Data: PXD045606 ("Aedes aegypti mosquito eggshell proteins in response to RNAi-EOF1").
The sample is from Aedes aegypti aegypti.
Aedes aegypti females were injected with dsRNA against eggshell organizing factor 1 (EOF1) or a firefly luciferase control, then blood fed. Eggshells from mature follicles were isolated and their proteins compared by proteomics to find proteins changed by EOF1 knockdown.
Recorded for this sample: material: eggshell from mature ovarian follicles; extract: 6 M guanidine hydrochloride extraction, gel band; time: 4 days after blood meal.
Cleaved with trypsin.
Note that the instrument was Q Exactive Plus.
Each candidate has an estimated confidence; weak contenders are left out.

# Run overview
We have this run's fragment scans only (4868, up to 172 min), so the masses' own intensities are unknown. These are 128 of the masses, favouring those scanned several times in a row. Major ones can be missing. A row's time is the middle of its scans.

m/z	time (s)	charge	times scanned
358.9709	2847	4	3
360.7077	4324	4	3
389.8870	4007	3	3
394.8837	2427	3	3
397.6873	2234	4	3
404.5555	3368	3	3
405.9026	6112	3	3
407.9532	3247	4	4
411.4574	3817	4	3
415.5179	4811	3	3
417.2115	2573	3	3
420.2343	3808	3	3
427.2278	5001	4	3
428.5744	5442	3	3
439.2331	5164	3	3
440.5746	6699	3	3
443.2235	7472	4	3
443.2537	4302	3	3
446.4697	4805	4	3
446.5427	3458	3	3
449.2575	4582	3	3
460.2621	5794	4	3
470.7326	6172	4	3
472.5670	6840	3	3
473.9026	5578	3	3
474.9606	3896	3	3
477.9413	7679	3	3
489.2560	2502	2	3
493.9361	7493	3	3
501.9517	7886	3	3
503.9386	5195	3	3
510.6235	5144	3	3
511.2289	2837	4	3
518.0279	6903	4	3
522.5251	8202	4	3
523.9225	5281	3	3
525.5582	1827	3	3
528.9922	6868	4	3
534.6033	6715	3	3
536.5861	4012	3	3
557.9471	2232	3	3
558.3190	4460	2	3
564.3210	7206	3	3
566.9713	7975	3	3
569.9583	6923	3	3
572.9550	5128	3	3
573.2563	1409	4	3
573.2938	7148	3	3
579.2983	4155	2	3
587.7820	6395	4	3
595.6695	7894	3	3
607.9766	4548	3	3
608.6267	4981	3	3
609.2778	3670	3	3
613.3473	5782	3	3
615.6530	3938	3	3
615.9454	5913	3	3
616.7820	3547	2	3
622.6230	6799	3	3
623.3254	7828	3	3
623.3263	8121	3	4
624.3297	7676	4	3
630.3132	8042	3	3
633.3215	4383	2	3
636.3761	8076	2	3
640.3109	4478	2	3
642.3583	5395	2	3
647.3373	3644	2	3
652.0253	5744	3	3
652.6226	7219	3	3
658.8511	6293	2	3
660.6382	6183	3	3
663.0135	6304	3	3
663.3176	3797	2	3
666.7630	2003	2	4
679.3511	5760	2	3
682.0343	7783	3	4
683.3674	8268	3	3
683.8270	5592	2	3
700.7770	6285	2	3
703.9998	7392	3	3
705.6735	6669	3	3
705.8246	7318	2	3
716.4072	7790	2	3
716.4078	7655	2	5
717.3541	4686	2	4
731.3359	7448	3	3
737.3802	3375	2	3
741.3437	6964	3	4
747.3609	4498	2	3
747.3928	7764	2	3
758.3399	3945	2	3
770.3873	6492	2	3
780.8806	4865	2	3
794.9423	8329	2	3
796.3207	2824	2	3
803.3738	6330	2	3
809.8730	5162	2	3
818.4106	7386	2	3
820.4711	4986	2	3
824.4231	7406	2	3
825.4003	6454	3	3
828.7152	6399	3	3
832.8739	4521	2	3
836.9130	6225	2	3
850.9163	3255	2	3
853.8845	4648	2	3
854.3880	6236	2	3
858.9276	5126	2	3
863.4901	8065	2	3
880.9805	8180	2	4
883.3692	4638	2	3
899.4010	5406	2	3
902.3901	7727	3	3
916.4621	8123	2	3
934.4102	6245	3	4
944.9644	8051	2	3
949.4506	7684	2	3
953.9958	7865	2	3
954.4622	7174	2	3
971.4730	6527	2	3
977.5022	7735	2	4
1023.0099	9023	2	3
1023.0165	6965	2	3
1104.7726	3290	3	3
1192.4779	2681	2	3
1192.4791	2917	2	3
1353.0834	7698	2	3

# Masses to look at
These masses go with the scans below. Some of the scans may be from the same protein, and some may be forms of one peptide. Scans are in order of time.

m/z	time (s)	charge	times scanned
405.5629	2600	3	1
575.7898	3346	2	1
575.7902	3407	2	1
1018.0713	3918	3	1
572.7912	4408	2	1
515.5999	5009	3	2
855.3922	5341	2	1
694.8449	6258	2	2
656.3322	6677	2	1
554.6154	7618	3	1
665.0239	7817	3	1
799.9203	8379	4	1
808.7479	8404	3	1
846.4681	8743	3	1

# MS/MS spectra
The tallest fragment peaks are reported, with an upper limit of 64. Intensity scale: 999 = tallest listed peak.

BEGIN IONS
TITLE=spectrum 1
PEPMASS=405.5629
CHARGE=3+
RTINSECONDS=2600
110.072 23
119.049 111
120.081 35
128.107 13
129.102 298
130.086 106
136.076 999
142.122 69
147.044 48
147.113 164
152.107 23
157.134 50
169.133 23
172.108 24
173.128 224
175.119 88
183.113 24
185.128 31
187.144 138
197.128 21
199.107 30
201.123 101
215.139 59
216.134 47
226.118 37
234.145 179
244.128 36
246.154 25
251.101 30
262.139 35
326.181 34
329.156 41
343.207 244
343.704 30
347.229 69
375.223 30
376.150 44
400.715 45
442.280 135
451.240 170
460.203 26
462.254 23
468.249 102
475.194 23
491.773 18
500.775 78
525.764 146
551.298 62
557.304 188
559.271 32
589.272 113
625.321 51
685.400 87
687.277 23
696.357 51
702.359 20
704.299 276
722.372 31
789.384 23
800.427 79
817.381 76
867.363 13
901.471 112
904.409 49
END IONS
Proposed peptides:
* LTVTDKDVPAR - near certain, 99%
From: Apolipoprotein D (AaeL_AAEL013574, Q16IR4)
Interpreted peaks: 343.207 (y3), 557.304 (y5), 451.240 (y8++), 187.144 (a2), 442.280 (y4), 901.471 (y8), 175.119 (y1), 685.400 (y6), 800.427 (y7), 500.775 (y9++), 551.298 (y10++), 215.139 (b2), 400.715 (y7++), 326.181 (y3-NH3), 460.203 (TDKD internal), 246.154 (y2), 172.108 (y3++), 197.128 (b2-H2O), 491.773 (y9-H2O++)

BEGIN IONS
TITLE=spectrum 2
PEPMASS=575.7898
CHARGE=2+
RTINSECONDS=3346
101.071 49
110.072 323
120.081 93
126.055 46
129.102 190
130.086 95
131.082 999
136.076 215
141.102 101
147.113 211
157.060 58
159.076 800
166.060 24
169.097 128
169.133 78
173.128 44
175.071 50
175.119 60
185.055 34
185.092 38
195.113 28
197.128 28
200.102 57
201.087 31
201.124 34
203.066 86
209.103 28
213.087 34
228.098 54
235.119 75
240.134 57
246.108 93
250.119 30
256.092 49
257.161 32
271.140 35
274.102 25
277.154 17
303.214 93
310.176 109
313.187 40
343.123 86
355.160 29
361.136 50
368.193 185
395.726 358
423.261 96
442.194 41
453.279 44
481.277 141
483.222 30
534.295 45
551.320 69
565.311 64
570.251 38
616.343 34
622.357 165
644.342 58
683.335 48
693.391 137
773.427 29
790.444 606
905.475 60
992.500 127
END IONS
Proposed peptides:
* SASDPAAQLYK - near certain, 99%
From: AAEL006126-PA (AaeL_AAEL006126, Q177I5)
Interpreted peaks: 131.082 (a2), 159.076 (b2), 790.444 (y7), 395.726 (y7++), 136.076 (imm Y), 147.113 (y1), 129.102 (y1-H2O), 368.193 (PAAQ internal), 622.357 (y5), 481.277 (PAAQL internal), 693.391 (y6), 169.097 (PA internal), 992.500 (y9), 310.176 (y2), 141.102 (PA-CO internal), 423.261 (y3), 130.086 (y1-NH3), 246.108 (b3), 343.123 (b4-H2O), 203.066 (SD internal), 551.320 (y4), 905.475 (y8), 644.342 (PAAQLY internal), 240.134 (PAA internal), 200.102 (AQ internal), 228.098 (b3-H2O), 361.136 (b4), 175.071 (SD-CO internal), 101.071 (imm Q), 256.092 (ASD-H2O internal), 534.295 (y4-NH3), 313.187 (AQL internal), 185.092 (DP-CO internal), 271.140 (AAQ internal), 185.055 (SD-H2O internal), 213.087 (DP internal), 773.427 (y7-NH3), 355.160 (DPAA internal), 274.102 (ASD internal), 277.154 (LY internal)

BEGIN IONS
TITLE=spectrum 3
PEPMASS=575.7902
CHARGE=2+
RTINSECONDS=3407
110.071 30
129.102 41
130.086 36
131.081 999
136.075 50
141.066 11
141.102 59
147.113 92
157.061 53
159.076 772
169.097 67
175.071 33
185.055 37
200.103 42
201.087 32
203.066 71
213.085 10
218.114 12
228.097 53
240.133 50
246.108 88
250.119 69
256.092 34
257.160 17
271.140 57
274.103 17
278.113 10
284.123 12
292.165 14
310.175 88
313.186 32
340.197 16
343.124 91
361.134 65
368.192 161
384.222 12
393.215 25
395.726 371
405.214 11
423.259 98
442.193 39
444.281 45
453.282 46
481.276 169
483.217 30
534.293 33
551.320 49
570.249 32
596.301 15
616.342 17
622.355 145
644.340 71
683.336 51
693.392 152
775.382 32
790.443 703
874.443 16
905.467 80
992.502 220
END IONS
Same precursor as scan 2. Shared peaks include scan 2's y3, y4, y5, y6, y7, y7++, y8 and y9.
Proposed peptides:
* SASDPAAQLYK - near certain, 99%
From: AAEL006126-PA (AaeL_AAEL006126, Q177I5)
Interpreted peaks: 131.081 (a2), 159.076 (b2), 790.443 (y7), 395.726 (y7++), 992.502 (y9), 481.276 (PAAQL internal), 368.192 (PAAQ internal), 693.392 (y6), 622.355 (y5), 423.259 (y3), 147.113 (y1), 343.124 (b4-H2O), 246.108 (b3), 310.175 (y2), 905.467 (y8), 644.340 (PAAQLY internal), 203.066 (SD internal), 169.097 (PA internal), 361.134 (b4), 141.102 (PA-CO internal), 271.140 (AAQ internal), 228.097 (b3-H2O), 136.075 (imm Y), 240.133 (PAA internal), 551.320 (y4), 200.103 (AQ internal), 129.102 (y1-H2O), 185.055 (SD-H2O internal), 130.086 (y1-NH3), 256.092 (ASD-H2O internal), 534.293 (y4-NH3), 175.071 (SD-CO internal), 313.186 (AQL internal), 274.103 (ASD internal), 292.165 (y2-H2O), 218.114 (a3), 384.222 (AAQL internal), 284.123 (DPA internal), 405.214 (QLY internal), 141.066 (b2-H2O), 213.085 (DP internal)

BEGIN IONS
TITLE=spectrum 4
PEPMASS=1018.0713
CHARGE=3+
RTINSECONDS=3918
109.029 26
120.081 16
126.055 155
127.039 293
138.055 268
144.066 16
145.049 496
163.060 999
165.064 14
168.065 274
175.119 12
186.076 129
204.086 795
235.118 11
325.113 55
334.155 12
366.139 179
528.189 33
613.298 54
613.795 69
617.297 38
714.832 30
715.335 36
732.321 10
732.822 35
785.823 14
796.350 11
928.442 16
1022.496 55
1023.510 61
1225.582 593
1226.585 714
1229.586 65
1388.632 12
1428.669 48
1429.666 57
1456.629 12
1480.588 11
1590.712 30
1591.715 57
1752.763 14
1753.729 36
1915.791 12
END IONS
Proposed peptides:
* GPNGEVTC[Carbamidomethyl]PILM[Oxidation]EC[Carbamidomethyl]DC[Carbamidomethyl]PC[Carbamidomethyl]C[Carbamidomethyl]GQRGHTM - toss-up, 55%
* something else - toss-up, 45%
From: AAEL011582-PA (AaeL_AAEL011582, Q16PN1), if the peptide is right
Interpreted peaks: none

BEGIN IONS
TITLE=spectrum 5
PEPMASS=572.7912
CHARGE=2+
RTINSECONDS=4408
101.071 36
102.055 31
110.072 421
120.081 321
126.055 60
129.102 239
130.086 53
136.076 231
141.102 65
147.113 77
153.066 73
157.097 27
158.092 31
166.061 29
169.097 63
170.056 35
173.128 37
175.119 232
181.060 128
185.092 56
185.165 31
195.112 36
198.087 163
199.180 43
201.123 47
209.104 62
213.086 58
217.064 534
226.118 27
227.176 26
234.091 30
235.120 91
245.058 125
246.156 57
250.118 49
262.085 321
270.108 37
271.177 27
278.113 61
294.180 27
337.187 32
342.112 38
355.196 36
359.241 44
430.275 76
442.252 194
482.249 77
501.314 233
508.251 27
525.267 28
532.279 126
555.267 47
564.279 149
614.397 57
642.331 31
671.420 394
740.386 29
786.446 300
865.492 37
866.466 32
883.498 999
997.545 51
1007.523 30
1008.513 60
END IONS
Proposed peptides:
* M[Oxidation]NPDGLAALAR - near certain, 99%
From: V-type proton ATPase subunit (AaeL_AAEL011025, Q16RB4)
Interpreted peaks: 883.498 (y9), 671.420 (y7), 262.085 (b2), 786.446 (y8), 501.314 (y5), 175.119 (y1), 442.252 (y9++), 198.087 (b2-CH4SO), 564.279 (precursor-NH3++), 245.058 (b2-NH3), 430.275 (y4), 213.086 (PD internal), 246.156 (y2), 614.397 (y6), 185.092 (PD-CO internal), 997.545 (y10), 359.241 (y3), 342.112 (b3-NH3), 270.108 (PDG internal), 865.492 (y9-H2O), 866.466 (y9-NH3), 158.092 (y1-NH3), 234.091 (a2), 525.267 (PDGLAA internal)

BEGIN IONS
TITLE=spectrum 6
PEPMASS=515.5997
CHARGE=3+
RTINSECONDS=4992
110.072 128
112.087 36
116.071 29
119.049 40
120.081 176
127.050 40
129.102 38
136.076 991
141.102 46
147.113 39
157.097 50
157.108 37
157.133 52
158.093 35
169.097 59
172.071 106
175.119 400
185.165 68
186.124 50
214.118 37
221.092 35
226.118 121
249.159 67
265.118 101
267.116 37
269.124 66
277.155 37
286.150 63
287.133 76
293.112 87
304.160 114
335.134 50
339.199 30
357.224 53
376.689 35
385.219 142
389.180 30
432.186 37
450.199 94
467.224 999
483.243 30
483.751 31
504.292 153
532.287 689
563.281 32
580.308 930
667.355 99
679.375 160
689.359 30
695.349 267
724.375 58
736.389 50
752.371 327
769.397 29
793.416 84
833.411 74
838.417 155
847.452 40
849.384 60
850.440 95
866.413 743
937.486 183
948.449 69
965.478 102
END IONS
Proposed peptides:
* REVFYGNVIYER - near certain, 99%
From: AAEL006126-PA (AaeL_AAEL006126, Q177I5)
Interpreted peaks: 467.224 (y3), 136.076 (imm Y), 580.308 (y4), 866.413 (b7), 532.287 (b4), 175.119 (y1), 752.371 (b6), 695.349 (b5), 937.486 (a8), 120.081 (imm F), 679.375 (y5), 838.417 (a7), 504.292 (a4), 385.219 (b3), 304.160 (y2), 172.071 (GN internal), 965.478 (b8), 265.118 (YE-CO internal), 667.355 (a5), 850.440 (y7), 450.199 (y3-NH3), 293.112 (YE internal), 793.416 (y6), 287.133 (y2-NH3), 833.411 (y7-NH3), 948.449 (b8-NH3), 249.159 (IY-CO internal), 269.124 (b2-NH3), 286.150 (b2), 849.384 (b7-NH3), 724.375 (a6), 357.224 (a3), 335.134 (YGN internal), 186.124 (NV-CO internal), 214.118 (NV internal), 157.108 (y1-H2O), 277.155 (IY internal), 112.087 (imm R-NH3), 158.093 (y1-NH3), 221.092 (YG internal), 376.689 (b6++), 563.281 (y4-NH3), 483.243 (b8++)

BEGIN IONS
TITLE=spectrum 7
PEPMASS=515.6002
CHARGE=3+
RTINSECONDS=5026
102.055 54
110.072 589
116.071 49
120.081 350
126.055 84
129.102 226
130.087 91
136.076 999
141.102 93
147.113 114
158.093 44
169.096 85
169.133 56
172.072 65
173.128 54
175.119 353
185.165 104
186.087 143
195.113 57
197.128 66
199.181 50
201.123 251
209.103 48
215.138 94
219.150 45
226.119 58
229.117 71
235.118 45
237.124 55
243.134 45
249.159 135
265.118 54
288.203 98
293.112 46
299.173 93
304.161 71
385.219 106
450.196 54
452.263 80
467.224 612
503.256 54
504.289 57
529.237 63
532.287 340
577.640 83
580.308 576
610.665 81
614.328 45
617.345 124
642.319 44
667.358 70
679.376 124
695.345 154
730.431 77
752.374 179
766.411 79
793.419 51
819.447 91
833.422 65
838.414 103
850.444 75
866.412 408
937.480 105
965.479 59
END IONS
Same precursor as scan 6. Recurring here: that scan's b8, y1, y2, y3, y4, y5, y6 and y7.
Proposed peptides:
* REVFYGNVIYER - near certain, 99%
From: AAEL006126-PA (AaeL_AAEL006126, Q177I5)
Interpreted peaks: 136.076 (imm Y), 467.224 (y3), 580.308 (y4), 866.412 (b7), 175.119 (y1), 120.081 (imm F), 532.287 (b4), 201.123 (EV-CO internal), 752.374 (b6), 695.345 (b5), 679.376 (y5), 385.219 (b3), 838.414 (a7), 850.444 (y7), 304.161 (y2), 229.117 (EV internal), 667.358 (a5), 833.422 (y7-NH3), 172.072 (GN internal), 965.479 (b8), 504.289 (a4), 450.196 (y3-NH3), 102.055 (imm E), 265.118 (YE-CO internal), 793.419 (y6), 293.112 (YE internal), 158.093 (y1-NH3)

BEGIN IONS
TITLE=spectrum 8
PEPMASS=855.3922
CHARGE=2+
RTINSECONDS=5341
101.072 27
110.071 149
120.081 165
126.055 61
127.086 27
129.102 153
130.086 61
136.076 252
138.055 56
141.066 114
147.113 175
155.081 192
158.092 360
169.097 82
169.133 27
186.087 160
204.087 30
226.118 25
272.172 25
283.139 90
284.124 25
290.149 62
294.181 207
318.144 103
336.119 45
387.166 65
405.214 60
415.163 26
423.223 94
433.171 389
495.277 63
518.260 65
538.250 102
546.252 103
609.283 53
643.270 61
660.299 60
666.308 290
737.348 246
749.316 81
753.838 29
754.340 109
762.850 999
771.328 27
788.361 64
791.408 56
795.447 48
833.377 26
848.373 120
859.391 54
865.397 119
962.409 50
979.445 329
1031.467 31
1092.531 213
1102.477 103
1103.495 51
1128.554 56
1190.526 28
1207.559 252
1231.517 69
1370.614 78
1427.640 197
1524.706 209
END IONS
Proposed peptides:
* NAPGYDLNQAGADEFK - near certain, 99%
From: glutathione transferase (GSTD1, J9HXZ8)
Interpreted peaks: 762.850 (y14++), 433.171 (PGYD internal), 158.092 (a2), 979.445 (y9), 666.308 (y6), 136.076 (imm Y), 1207.559 (y11), 737.348 (y7), 1092.531 (y10), 1524.706 (y14), 294.181 (y2), 1427.640 (y13), 155.081 (PG internal), 147.113 (y1), 120.081 (imm F), 186.087 (b2), 129.102 (y1-H2O), 848.373 (y8-NH3), 865.397 (y8), 754.340 (y14-NH3++), 318.144 (PGY internal), 546.252 (PGYDL internal), 538.250 (y4), 423.223 (y3), 283.139 (b3), 169.097 (AP internal), 1370.614 (y12), 130.086 (y1-NH3), 405.214 (y3-H2O), 660.299 (PGYDLN internal), 609.283 (y5), 962.409 (y9-NH3), 336.119 (GYD internal), 753.838 (y14-H2O++), 1190.526 (y11-NH3), 127.086 (PG-CO internal), 101.072 (imm Q), 226.118 (APG internal)

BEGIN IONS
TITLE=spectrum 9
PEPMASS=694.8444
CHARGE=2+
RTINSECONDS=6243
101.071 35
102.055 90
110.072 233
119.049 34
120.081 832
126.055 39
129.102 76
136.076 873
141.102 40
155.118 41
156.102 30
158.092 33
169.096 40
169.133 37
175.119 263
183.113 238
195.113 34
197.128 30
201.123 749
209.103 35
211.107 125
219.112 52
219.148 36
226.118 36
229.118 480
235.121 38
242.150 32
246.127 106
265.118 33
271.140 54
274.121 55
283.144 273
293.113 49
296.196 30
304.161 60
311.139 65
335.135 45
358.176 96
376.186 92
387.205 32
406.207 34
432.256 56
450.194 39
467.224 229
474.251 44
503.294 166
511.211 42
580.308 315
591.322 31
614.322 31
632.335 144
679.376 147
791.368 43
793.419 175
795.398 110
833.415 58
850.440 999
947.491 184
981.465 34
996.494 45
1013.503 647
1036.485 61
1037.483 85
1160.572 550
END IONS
Compared with scan 6, this peptide measures about 156.10 Da lighter. Shared peaks include that scan's y1, y2, y3, y4, y5, y6 and y7. Moved by the same mass: scan 6's b3 to 229.118 (b2 here), b4 to 376.186 (b3 here).
Proposed peptides:
* EVFYGNVIYER - near certain, 99%
From: AAEL006126-PA (AaeL_AAEL006126, Q177I5)
Interpreted peaks: 850.440 (y7), 136.076 (imm Y), 120.081 (imm F), 201.123 (a2), 1013.503 (y8), 1160.572 (y9), 229.118 (b2), 580.308 (y4), 283.144 (FY-CO internal), 175.119 (y1), 467.224 (y3), 793.419 (y6), 679.376 (y5), 211.107 (b2-H2O), 358.176 (b3-H2O), 376.186 (b3), 102.055 (a1), 311.139 (FY internal), 304.161 (y2), 833.415 (y7-NH3), 271.140 (GNV internal), 293.113 (YE internal), 335.135 (YGN internal), 791.368 (b7-H2O), 450.194 (y3-NH3), 158.092 (y1-NH3), 265.118 (YE-CO internal)

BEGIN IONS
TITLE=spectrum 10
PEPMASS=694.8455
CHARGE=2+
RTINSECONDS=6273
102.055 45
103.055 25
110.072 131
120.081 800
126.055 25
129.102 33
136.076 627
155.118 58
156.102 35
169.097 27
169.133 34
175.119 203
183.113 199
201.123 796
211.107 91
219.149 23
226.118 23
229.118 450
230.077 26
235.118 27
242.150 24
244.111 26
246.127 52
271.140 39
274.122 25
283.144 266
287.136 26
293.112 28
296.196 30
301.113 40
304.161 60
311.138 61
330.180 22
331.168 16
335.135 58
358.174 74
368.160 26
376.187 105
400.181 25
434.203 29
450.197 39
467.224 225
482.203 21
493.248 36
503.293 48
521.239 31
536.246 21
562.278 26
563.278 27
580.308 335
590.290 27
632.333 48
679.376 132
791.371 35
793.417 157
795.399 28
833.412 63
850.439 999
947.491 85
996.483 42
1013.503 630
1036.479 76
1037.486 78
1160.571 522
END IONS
The same precursor as scan 9. Shared peaks include scan 9's y2, y3, y4, y5, y6, y7, y8 and y9.
Proposed peptides:
* EVFYGNVIYER - near certain, 99%
From: AAEL006126-PA (AaeL_AAEL006126, Q177I5)
Interpreted peaks: 850.439 (y7), 120.081 (imm F), 201.123 (a2), 1013.503 (y8), 136.076 (imm Y), 1160.571 (y9), 229.118 (b2), 580.308 (y4), 283.144 (FY-CO internal), 467.224 (y3), 175.119 (y1), 793.417 (y6), 679.376 (y5), 376.187 (b3), 211.107 (b2-H2O), 358.174 (b3-H2O), 833.412 (y7-NH3), 311.138 (FY internal), 304.161 (y2), 335.135 (YGN internal), 102.055 (a1), 996.483 (y8-NH3), 450.197 (y3-NH3), 271.140 (GNV internal), 791.371 (b7-H2O), 521.239 (b4-H2O), 434.203 (YGNV internal), 293.112 (YE internal), 563.278 (y4-NH3), 368.160 (FYG internal), 287.136 (y2-NH3), 482.203 (FYGN internal)

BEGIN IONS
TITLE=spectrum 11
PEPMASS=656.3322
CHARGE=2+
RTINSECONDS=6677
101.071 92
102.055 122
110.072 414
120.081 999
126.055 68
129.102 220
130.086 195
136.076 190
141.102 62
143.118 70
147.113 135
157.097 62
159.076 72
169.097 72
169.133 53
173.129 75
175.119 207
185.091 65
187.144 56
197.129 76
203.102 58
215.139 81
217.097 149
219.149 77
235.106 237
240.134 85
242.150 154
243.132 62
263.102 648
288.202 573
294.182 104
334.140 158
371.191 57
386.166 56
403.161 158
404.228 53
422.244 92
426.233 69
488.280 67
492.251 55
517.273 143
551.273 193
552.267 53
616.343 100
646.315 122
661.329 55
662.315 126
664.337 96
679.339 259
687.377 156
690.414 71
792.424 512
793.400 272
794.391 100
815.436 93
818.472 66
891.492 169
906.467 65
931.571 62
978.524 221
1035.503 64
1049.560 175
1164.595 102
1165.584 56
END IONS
Proposed peptides:
* FDASVIQEQFK - near certain, 99%
From: Long form salivary protein D7L1 (D7, P18153)
Interpreted peaks: 120.081 (imm F), 263.102 (b2), 792.424 (y6), 679.339 (y5), 235.106 (a2), 978.524 (y8), 129.102 (y1-H2O), 130.086 (y1-NH3), 1049.560 (y9), 891.492 (y7), 403.161 (b4-H2O), 334.140 (b3), 242.150 (IQ internal), 147.113 (y1), 662.315 (y5-NH3), 102.055 (imm E), 294.182 (y2), 1164.595 (y10), 101.071 (imm Q), 422.244 (y3), 159.076 (AS internal), 371.191 (IQE internal), 386.166 (QEQ internal), 661.329 (y5-H2O), 404.228 (y3-H2O)

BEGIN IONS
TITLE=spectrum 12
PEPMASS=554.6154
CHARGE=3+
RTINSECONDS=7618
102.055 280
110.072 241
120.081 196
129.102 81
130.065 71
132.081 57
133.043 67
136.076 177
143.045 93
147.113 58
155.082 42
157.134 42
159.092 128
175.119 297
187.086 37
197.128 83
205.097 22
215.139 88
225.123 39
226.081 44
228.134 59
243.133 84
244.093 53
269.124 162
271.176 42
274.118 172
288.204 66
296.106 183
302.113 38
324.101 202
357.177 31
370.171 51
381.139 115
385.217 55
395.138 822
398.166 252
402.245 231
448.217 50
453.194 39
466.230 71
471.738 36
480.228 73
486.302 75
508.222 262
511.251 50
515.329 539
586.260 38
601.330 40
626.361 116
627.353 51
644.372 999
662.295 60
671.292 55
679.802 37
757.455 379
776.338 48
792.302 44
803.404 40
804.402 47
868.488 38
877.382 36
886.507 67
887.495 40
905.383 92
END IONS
Proposed peptides:
* C[Carbamidomethyl]YALPGNELEINIR - near certain, 99%
From: AAEL006126-PA (AaeL_AAEL006126, Q177I5)
Interpreted peaks: 644.372 (y5), 395.138 (b3), 515.329 (y4), 757.455 (y6), 175.119 (y1), 102.055 (imm E), 508.222 (b4), 398.166 (PGNE internal), 402.245 (y3), 324.101 (b2), 296.106 (a2), 136.076 (imm Y), 269.124 (PGN internal), 626.361 (y5-H2O), 905.383 (b8), 215.139 (EL-CO internal), 243.133 (EL internal), 480.228 (a4), 133.043 (a1), 288.204 (y2), 662.295 (b6), 228.134 (IN internal), 385.217 (y3-NH3), 244.093 (NE internal), 511.251 (PGNEL internal), 776.338 (b7), 226.081 (NE-H2O internal), 155.082 (PG internal), 271.176 (y2-NH3), 225.123 (EL-H2O internal), 868.488 (y7-H2O), 877.382 (a8), 357.177 (NEL internal)

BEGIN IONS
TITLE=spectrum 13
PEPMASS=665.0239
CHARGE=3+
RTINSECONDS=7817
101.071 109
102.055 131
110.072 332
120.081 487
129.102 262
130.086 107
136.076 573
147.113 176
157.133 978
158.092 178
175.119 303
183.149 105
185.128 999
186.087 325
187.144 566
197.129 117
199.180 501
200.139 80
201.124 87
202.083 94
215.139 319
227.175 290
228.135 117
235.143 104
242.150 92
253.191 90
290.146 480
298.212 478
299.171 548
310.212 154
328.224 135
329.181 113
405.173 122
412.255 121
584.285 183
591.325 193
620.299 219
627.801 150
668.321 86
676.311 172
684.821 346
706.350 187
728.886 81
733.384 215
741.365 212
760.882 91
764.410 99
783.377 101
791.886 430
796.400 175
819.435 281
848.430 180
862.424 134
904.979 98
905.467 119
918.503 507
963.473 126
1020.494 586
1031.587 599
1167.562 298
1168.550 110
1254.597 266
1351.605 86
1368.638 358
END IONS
Proposed peptides:
* AIIITINSFGTELSKDDR - near certain, 99%
From: V-type proton ATPase subunit (AaeL_AAEL011025, Q16RB4)
Interpreted peaks: 185.128 (b2), 157.133 (a2), 1020.494 (y9), 187.144 (IT-CO internal), 199.180 (II-CO internal), 120.081 (imm F), 290.146 (y2), 298.212 (b3), 791.886 (y14++), 1368.638 (y12), 684.821 (y12++), 215.139 (IT internal), 175.119 (y1), 1167.562 (y10), 227.175 (II internal), 1254.597 (y11), 620.299 (y5), 733.384 (y6), 741.365 (y13++), 584.285 (y10++), 848.430 (y15++), 158.092 (y1-NH3), 676.311 (y12-NH3++), 310.212 (IIT-H2O internal), 627.801 (y11++), 328.224 (IIT internal), 862.424 (y7), 102.055 (imm E), 963.473 (y8), 405.173 (y3), 228.135 (IN internal), 197.129 (IT-H2O internal), 329.181 (TIN internal), 783.377 (y14-NH3++), 904.979 (y16++), 202.083 (NS internal), 201.124 (LS internal), 1351.605 (y12-NH3), 200.139 (IN-CO internal)
Likely also present: NAIIVIDATPFR (2+), giving 186.087 (b2), 299.171 (b3), 412.255 (b4), 591.325 (y5), 706.350 (y6), 819.435 (y7), 918.503 (y8), 1031.587 (y9)

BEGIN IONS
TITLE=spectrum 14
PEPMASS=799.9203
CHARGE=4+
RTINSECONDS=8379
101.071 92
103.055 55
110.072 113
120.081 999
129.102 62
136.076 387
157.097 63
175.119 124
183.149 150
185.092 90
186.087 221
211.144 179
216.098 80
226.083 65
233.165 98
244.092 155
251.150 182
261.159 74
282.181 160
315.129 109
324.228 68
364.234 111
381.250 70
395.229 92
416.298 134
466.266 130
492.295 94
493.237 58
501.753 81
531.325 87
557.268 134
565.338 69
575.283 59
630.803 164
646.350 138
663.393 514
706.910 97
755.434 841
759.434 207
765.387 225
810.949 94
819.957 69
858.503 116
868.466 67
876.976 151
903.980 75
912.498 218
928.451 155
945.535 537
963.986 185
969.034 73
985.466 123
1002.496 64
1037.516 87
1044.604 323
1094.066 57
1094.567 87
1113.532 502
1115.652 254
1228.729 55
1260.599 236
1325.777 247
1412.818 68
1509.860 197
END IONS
Proposed peptides:
* LHLQGTDYGQFLANEPSPLAVSVIDDKLR - near certain, 99%
From: V-type proton ATPase subunit (AaeL_AAEL011025, Q16RB4)
Interpreted peaks: 120.081 (imm F), 755.434 (y14++), 945.535 (y8), 663.393 (y12++), 1113.532 (b10), 136.076 (imm Y), 1044.604 (y9), 1325.777 (y12), 1260.599 (b11), 765.387 (b7), 186.087 (QG internal), 912.498 (y17++), 759.434 (y6), 1509.860 (y14), 251.150 (b2), 211.144 (PL internal), 630.803 (b11++), 282.181 (PLA internal), 928.451 (b8), 244.092 (NE internal), 876.976 (y16++), 183.149 (PL-CO internal), 646.350 (y5), 557.268 (b10++), 416.298 (y3), 466.266 (PSPLA internal), 175.119 (y1), 985.466 (b9), 858.503 (y7), 110.072 (imm H), 364.234 (b3), 315.129 (ANE internal), 233.165 (FL-CO internal), 706.910 (y13++), 492.295 (b4), 810.949 (y15-H2O++), 101.071 (imm Q), 395.229 (PSPL internal), 185.092 (PS internal), 531.325 (y4), 216.098 (NE-CO internal), 903.980 (y17-NH3++), 261.159 (FL internal), 969.034 (y18++), 381.250 (PLAV internal), 565.338 (PSPLAV internal), 819.957 (y15++), 1412.818 (y13), 868.466 (y16-NH3++), 226.083 (NE-H2O internal), 157.097 (PS-CO internal), 493.237 (b9++), 1228.729 (y11)

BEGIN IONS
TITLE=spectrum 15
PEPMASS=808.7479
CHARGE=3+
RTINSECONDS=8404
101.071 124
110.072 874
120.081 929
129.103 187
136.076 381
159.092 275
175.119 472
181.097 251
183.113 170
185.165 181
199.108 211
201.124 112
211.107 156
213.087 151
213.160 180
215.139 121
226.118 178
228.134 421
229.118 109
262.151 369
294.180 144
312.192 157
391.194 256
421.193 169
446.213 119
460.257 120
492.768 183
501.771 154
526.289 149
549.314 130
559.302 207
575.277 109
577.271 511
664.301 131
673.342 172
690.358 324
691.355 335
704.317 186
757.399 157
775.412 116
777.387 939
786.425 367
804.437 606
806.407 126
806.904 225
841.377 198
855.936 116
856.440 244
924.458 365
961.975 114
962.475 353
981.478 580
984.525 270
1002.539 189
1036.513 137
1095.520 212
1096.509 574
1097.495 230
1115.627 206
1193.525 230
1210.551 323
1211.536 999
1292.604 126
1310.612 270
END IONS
Proposed peptides:
* LNPQHTIPTLVDNGFSLWESR - near certain, 99%
From: glutathione transferase (GSTD1, J9HXZ8)
Interpreted peaks: 777.387 (y6), 120.081 (imm F), 110.072 (imm H), 804.437 (b7), 981.478 (y8), 577.271 (y4), 175.119 (y1), 228.134 (b2), 262.151 (y2), 786.425 (b7-H2O), 924.458 (y7), 691.355 (b6), 690.358 (y5), 1210.551 (y10), 159.092 (imm W), 984.525 (b9-H2O), 391.194 (y3), 181.097 (PT-H2O internal), 1193.525 (y10-NH3), 1095.520 (y9), 199.108 (PT internal), 1115.627 (b10), 1002.539 (b9), 492.768 (b9-H2O++), 185.165 (LV-CO internal), 213.160 (LV internal), 226.118 (PQ internal), 673.342 (b6-H2O), 183.113 (SL-H2O internal), 312.192 (TIP internal), 211.107 (b2-NH3), 501.771 (b9++), 526.289 (PTLVD internal), 294.180 (TIP-H2O internal), 549.314 (b10-H2O++), 1292.604 (y11-NH3), 101.071 (imm Q), 215.139 (TI internal), 201.124 (SL internal)

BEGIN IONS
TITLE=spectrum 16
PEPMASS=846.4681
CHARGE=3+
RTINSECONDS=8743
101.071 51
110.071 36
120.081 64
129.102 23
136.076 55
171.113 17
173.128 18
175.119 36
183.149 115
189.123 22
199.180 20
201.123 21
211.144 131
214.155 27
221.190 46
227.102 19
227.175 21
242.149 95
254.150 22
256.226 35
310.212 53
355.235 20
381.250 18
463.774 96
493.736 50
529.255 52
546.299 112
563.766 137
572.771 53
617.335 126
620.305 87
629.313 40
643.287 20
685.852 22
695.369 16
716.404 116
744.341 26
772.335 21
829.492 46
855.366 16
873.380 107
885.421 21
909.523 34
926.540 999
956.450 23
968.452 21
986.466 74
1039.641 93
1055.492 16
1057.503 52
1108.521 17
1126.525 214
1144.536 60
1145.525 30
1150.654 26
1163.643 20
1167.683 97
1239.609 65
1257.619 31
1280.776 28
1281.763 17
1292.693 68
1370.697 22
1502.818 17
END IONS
Proposed peptides:
* TPTSELDELASLLQIPLVAGTVNR - near certain, 98%
From: Eukaryotic translation initiation factor 6 (EIF6, A0A1S4F596)
Interpreted peaks: 926.540 (y9), 1126.525 (b11-H2O), 211.144 (IP internal), 617.335 (y6), 716.404 (y7), 183.149 (IP-CO internal), 546.299 (y5), 873.380 (b8), 1167.683 (y11), 463.774 (y9++), 242.149 (LQ internal), 986.466 (b9), 1239.609 (b12-H2O), 1144.536 (b11), 310.212 (PLV internal), 1057.503 (b10), 101.071 (imm Q), 829.492 (y8), 629.313 (b6), 175.119 (y1), 1257.619 (b12), 1280.776 (y12), 214.155 (LQ-CO internal), 744.341 (b7), 1150.654 (y11-NH3), 1370.697 (b13), 201.123 (SL internal), 968.452 (b9-H2O), 227.175 (LL internal), 199.180 (LL-CO internal), 355.235 (LLQ internal), 381.250 (PLVA internal), 173.128 (SL-CO internal), 171.113 (a2), 855.366 (b8-H2O)

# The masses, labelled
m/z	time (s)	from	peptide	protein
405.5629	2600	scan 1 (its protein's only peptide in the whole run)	LTVTDKDVPAR	Apolipoprotein D (Q16IR4) (rests on one peptide)
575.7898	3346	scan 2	SASDPAAQLYK	AAEL006126-PA (Q177I5)
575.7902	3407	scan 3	SASDPAAQLYK	AAEL006126-PA (Q177I5)
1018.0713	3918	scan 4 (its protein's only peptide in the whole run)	GPNGEVTC[Carbamidomethyl]PILM[Oxidation]EC[Carbamidomethyl]DC[Carbamidomethyl]PC[Carbamidomethyl]C[Carbamidomethyl]GQRGHTM (uncertain)	AAEL011582-PA (Q16PN1), if the peptide is right (rests on one peptide)
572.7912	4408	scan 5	M[Oxidation]NPDGLAALAR	V-type proton ATPase subunit (Q16RB4)
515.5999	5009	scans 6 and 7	REVFYGNVIYER	AAEL006126-PA (Q177I5)
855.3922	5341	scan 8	NAPGYDLNQAGADEFK	GSTD1
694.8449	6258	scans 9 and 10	EVFYGNVIYER	AAEL006126-PA (Q177I5)
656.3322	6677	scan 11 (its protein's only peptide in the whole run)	FDASVIQEQFK	D7 (rests on one peptide)
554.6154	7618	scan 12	C[Carbamidomethyl]YALPGNELEINIR	AAEL006126-PA (Q177I5)
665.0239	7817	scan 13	AIIITINSFGTELSKDDR	V-type proton ATPase subunit (Q16RB4)
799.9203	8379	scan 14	LHLQGTDYGQFLANEPSPLAVSVIDDKLR	V-type proton ATPase subunit (Q16RB4)
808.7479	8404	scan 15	LNPQHTIPTLVDNGFSLWESR	GSTD1
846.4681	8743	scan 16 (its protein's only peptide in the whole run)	TPTSELDELASLLQIPLVAGTVNR	EIF6 (rests on one peptide)

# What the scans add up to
- Scans 2, 3, 6, 7, 9, 10 and 12: 4 peptides of AAEL006126-PA (AaeL_AAEL006126, Q177I5). These scans cover residues 1811-1824, 1911-1922 and 2045-2055 of its 2087 residues.
- Scans 5, 13 and 14: 3 peptides of V-type proton ATPase subunit (AaeL_AAEL011025, Q16RB4). These scans cover residues 44-72, 217-234 and 244-254 of its 348 residues.
- Scans 8 and 15: 2 peptides of glutathione transferase (GSTD1, J9HXZ8). These scans cover residues 46-66 and 189-204 of its 211 residues.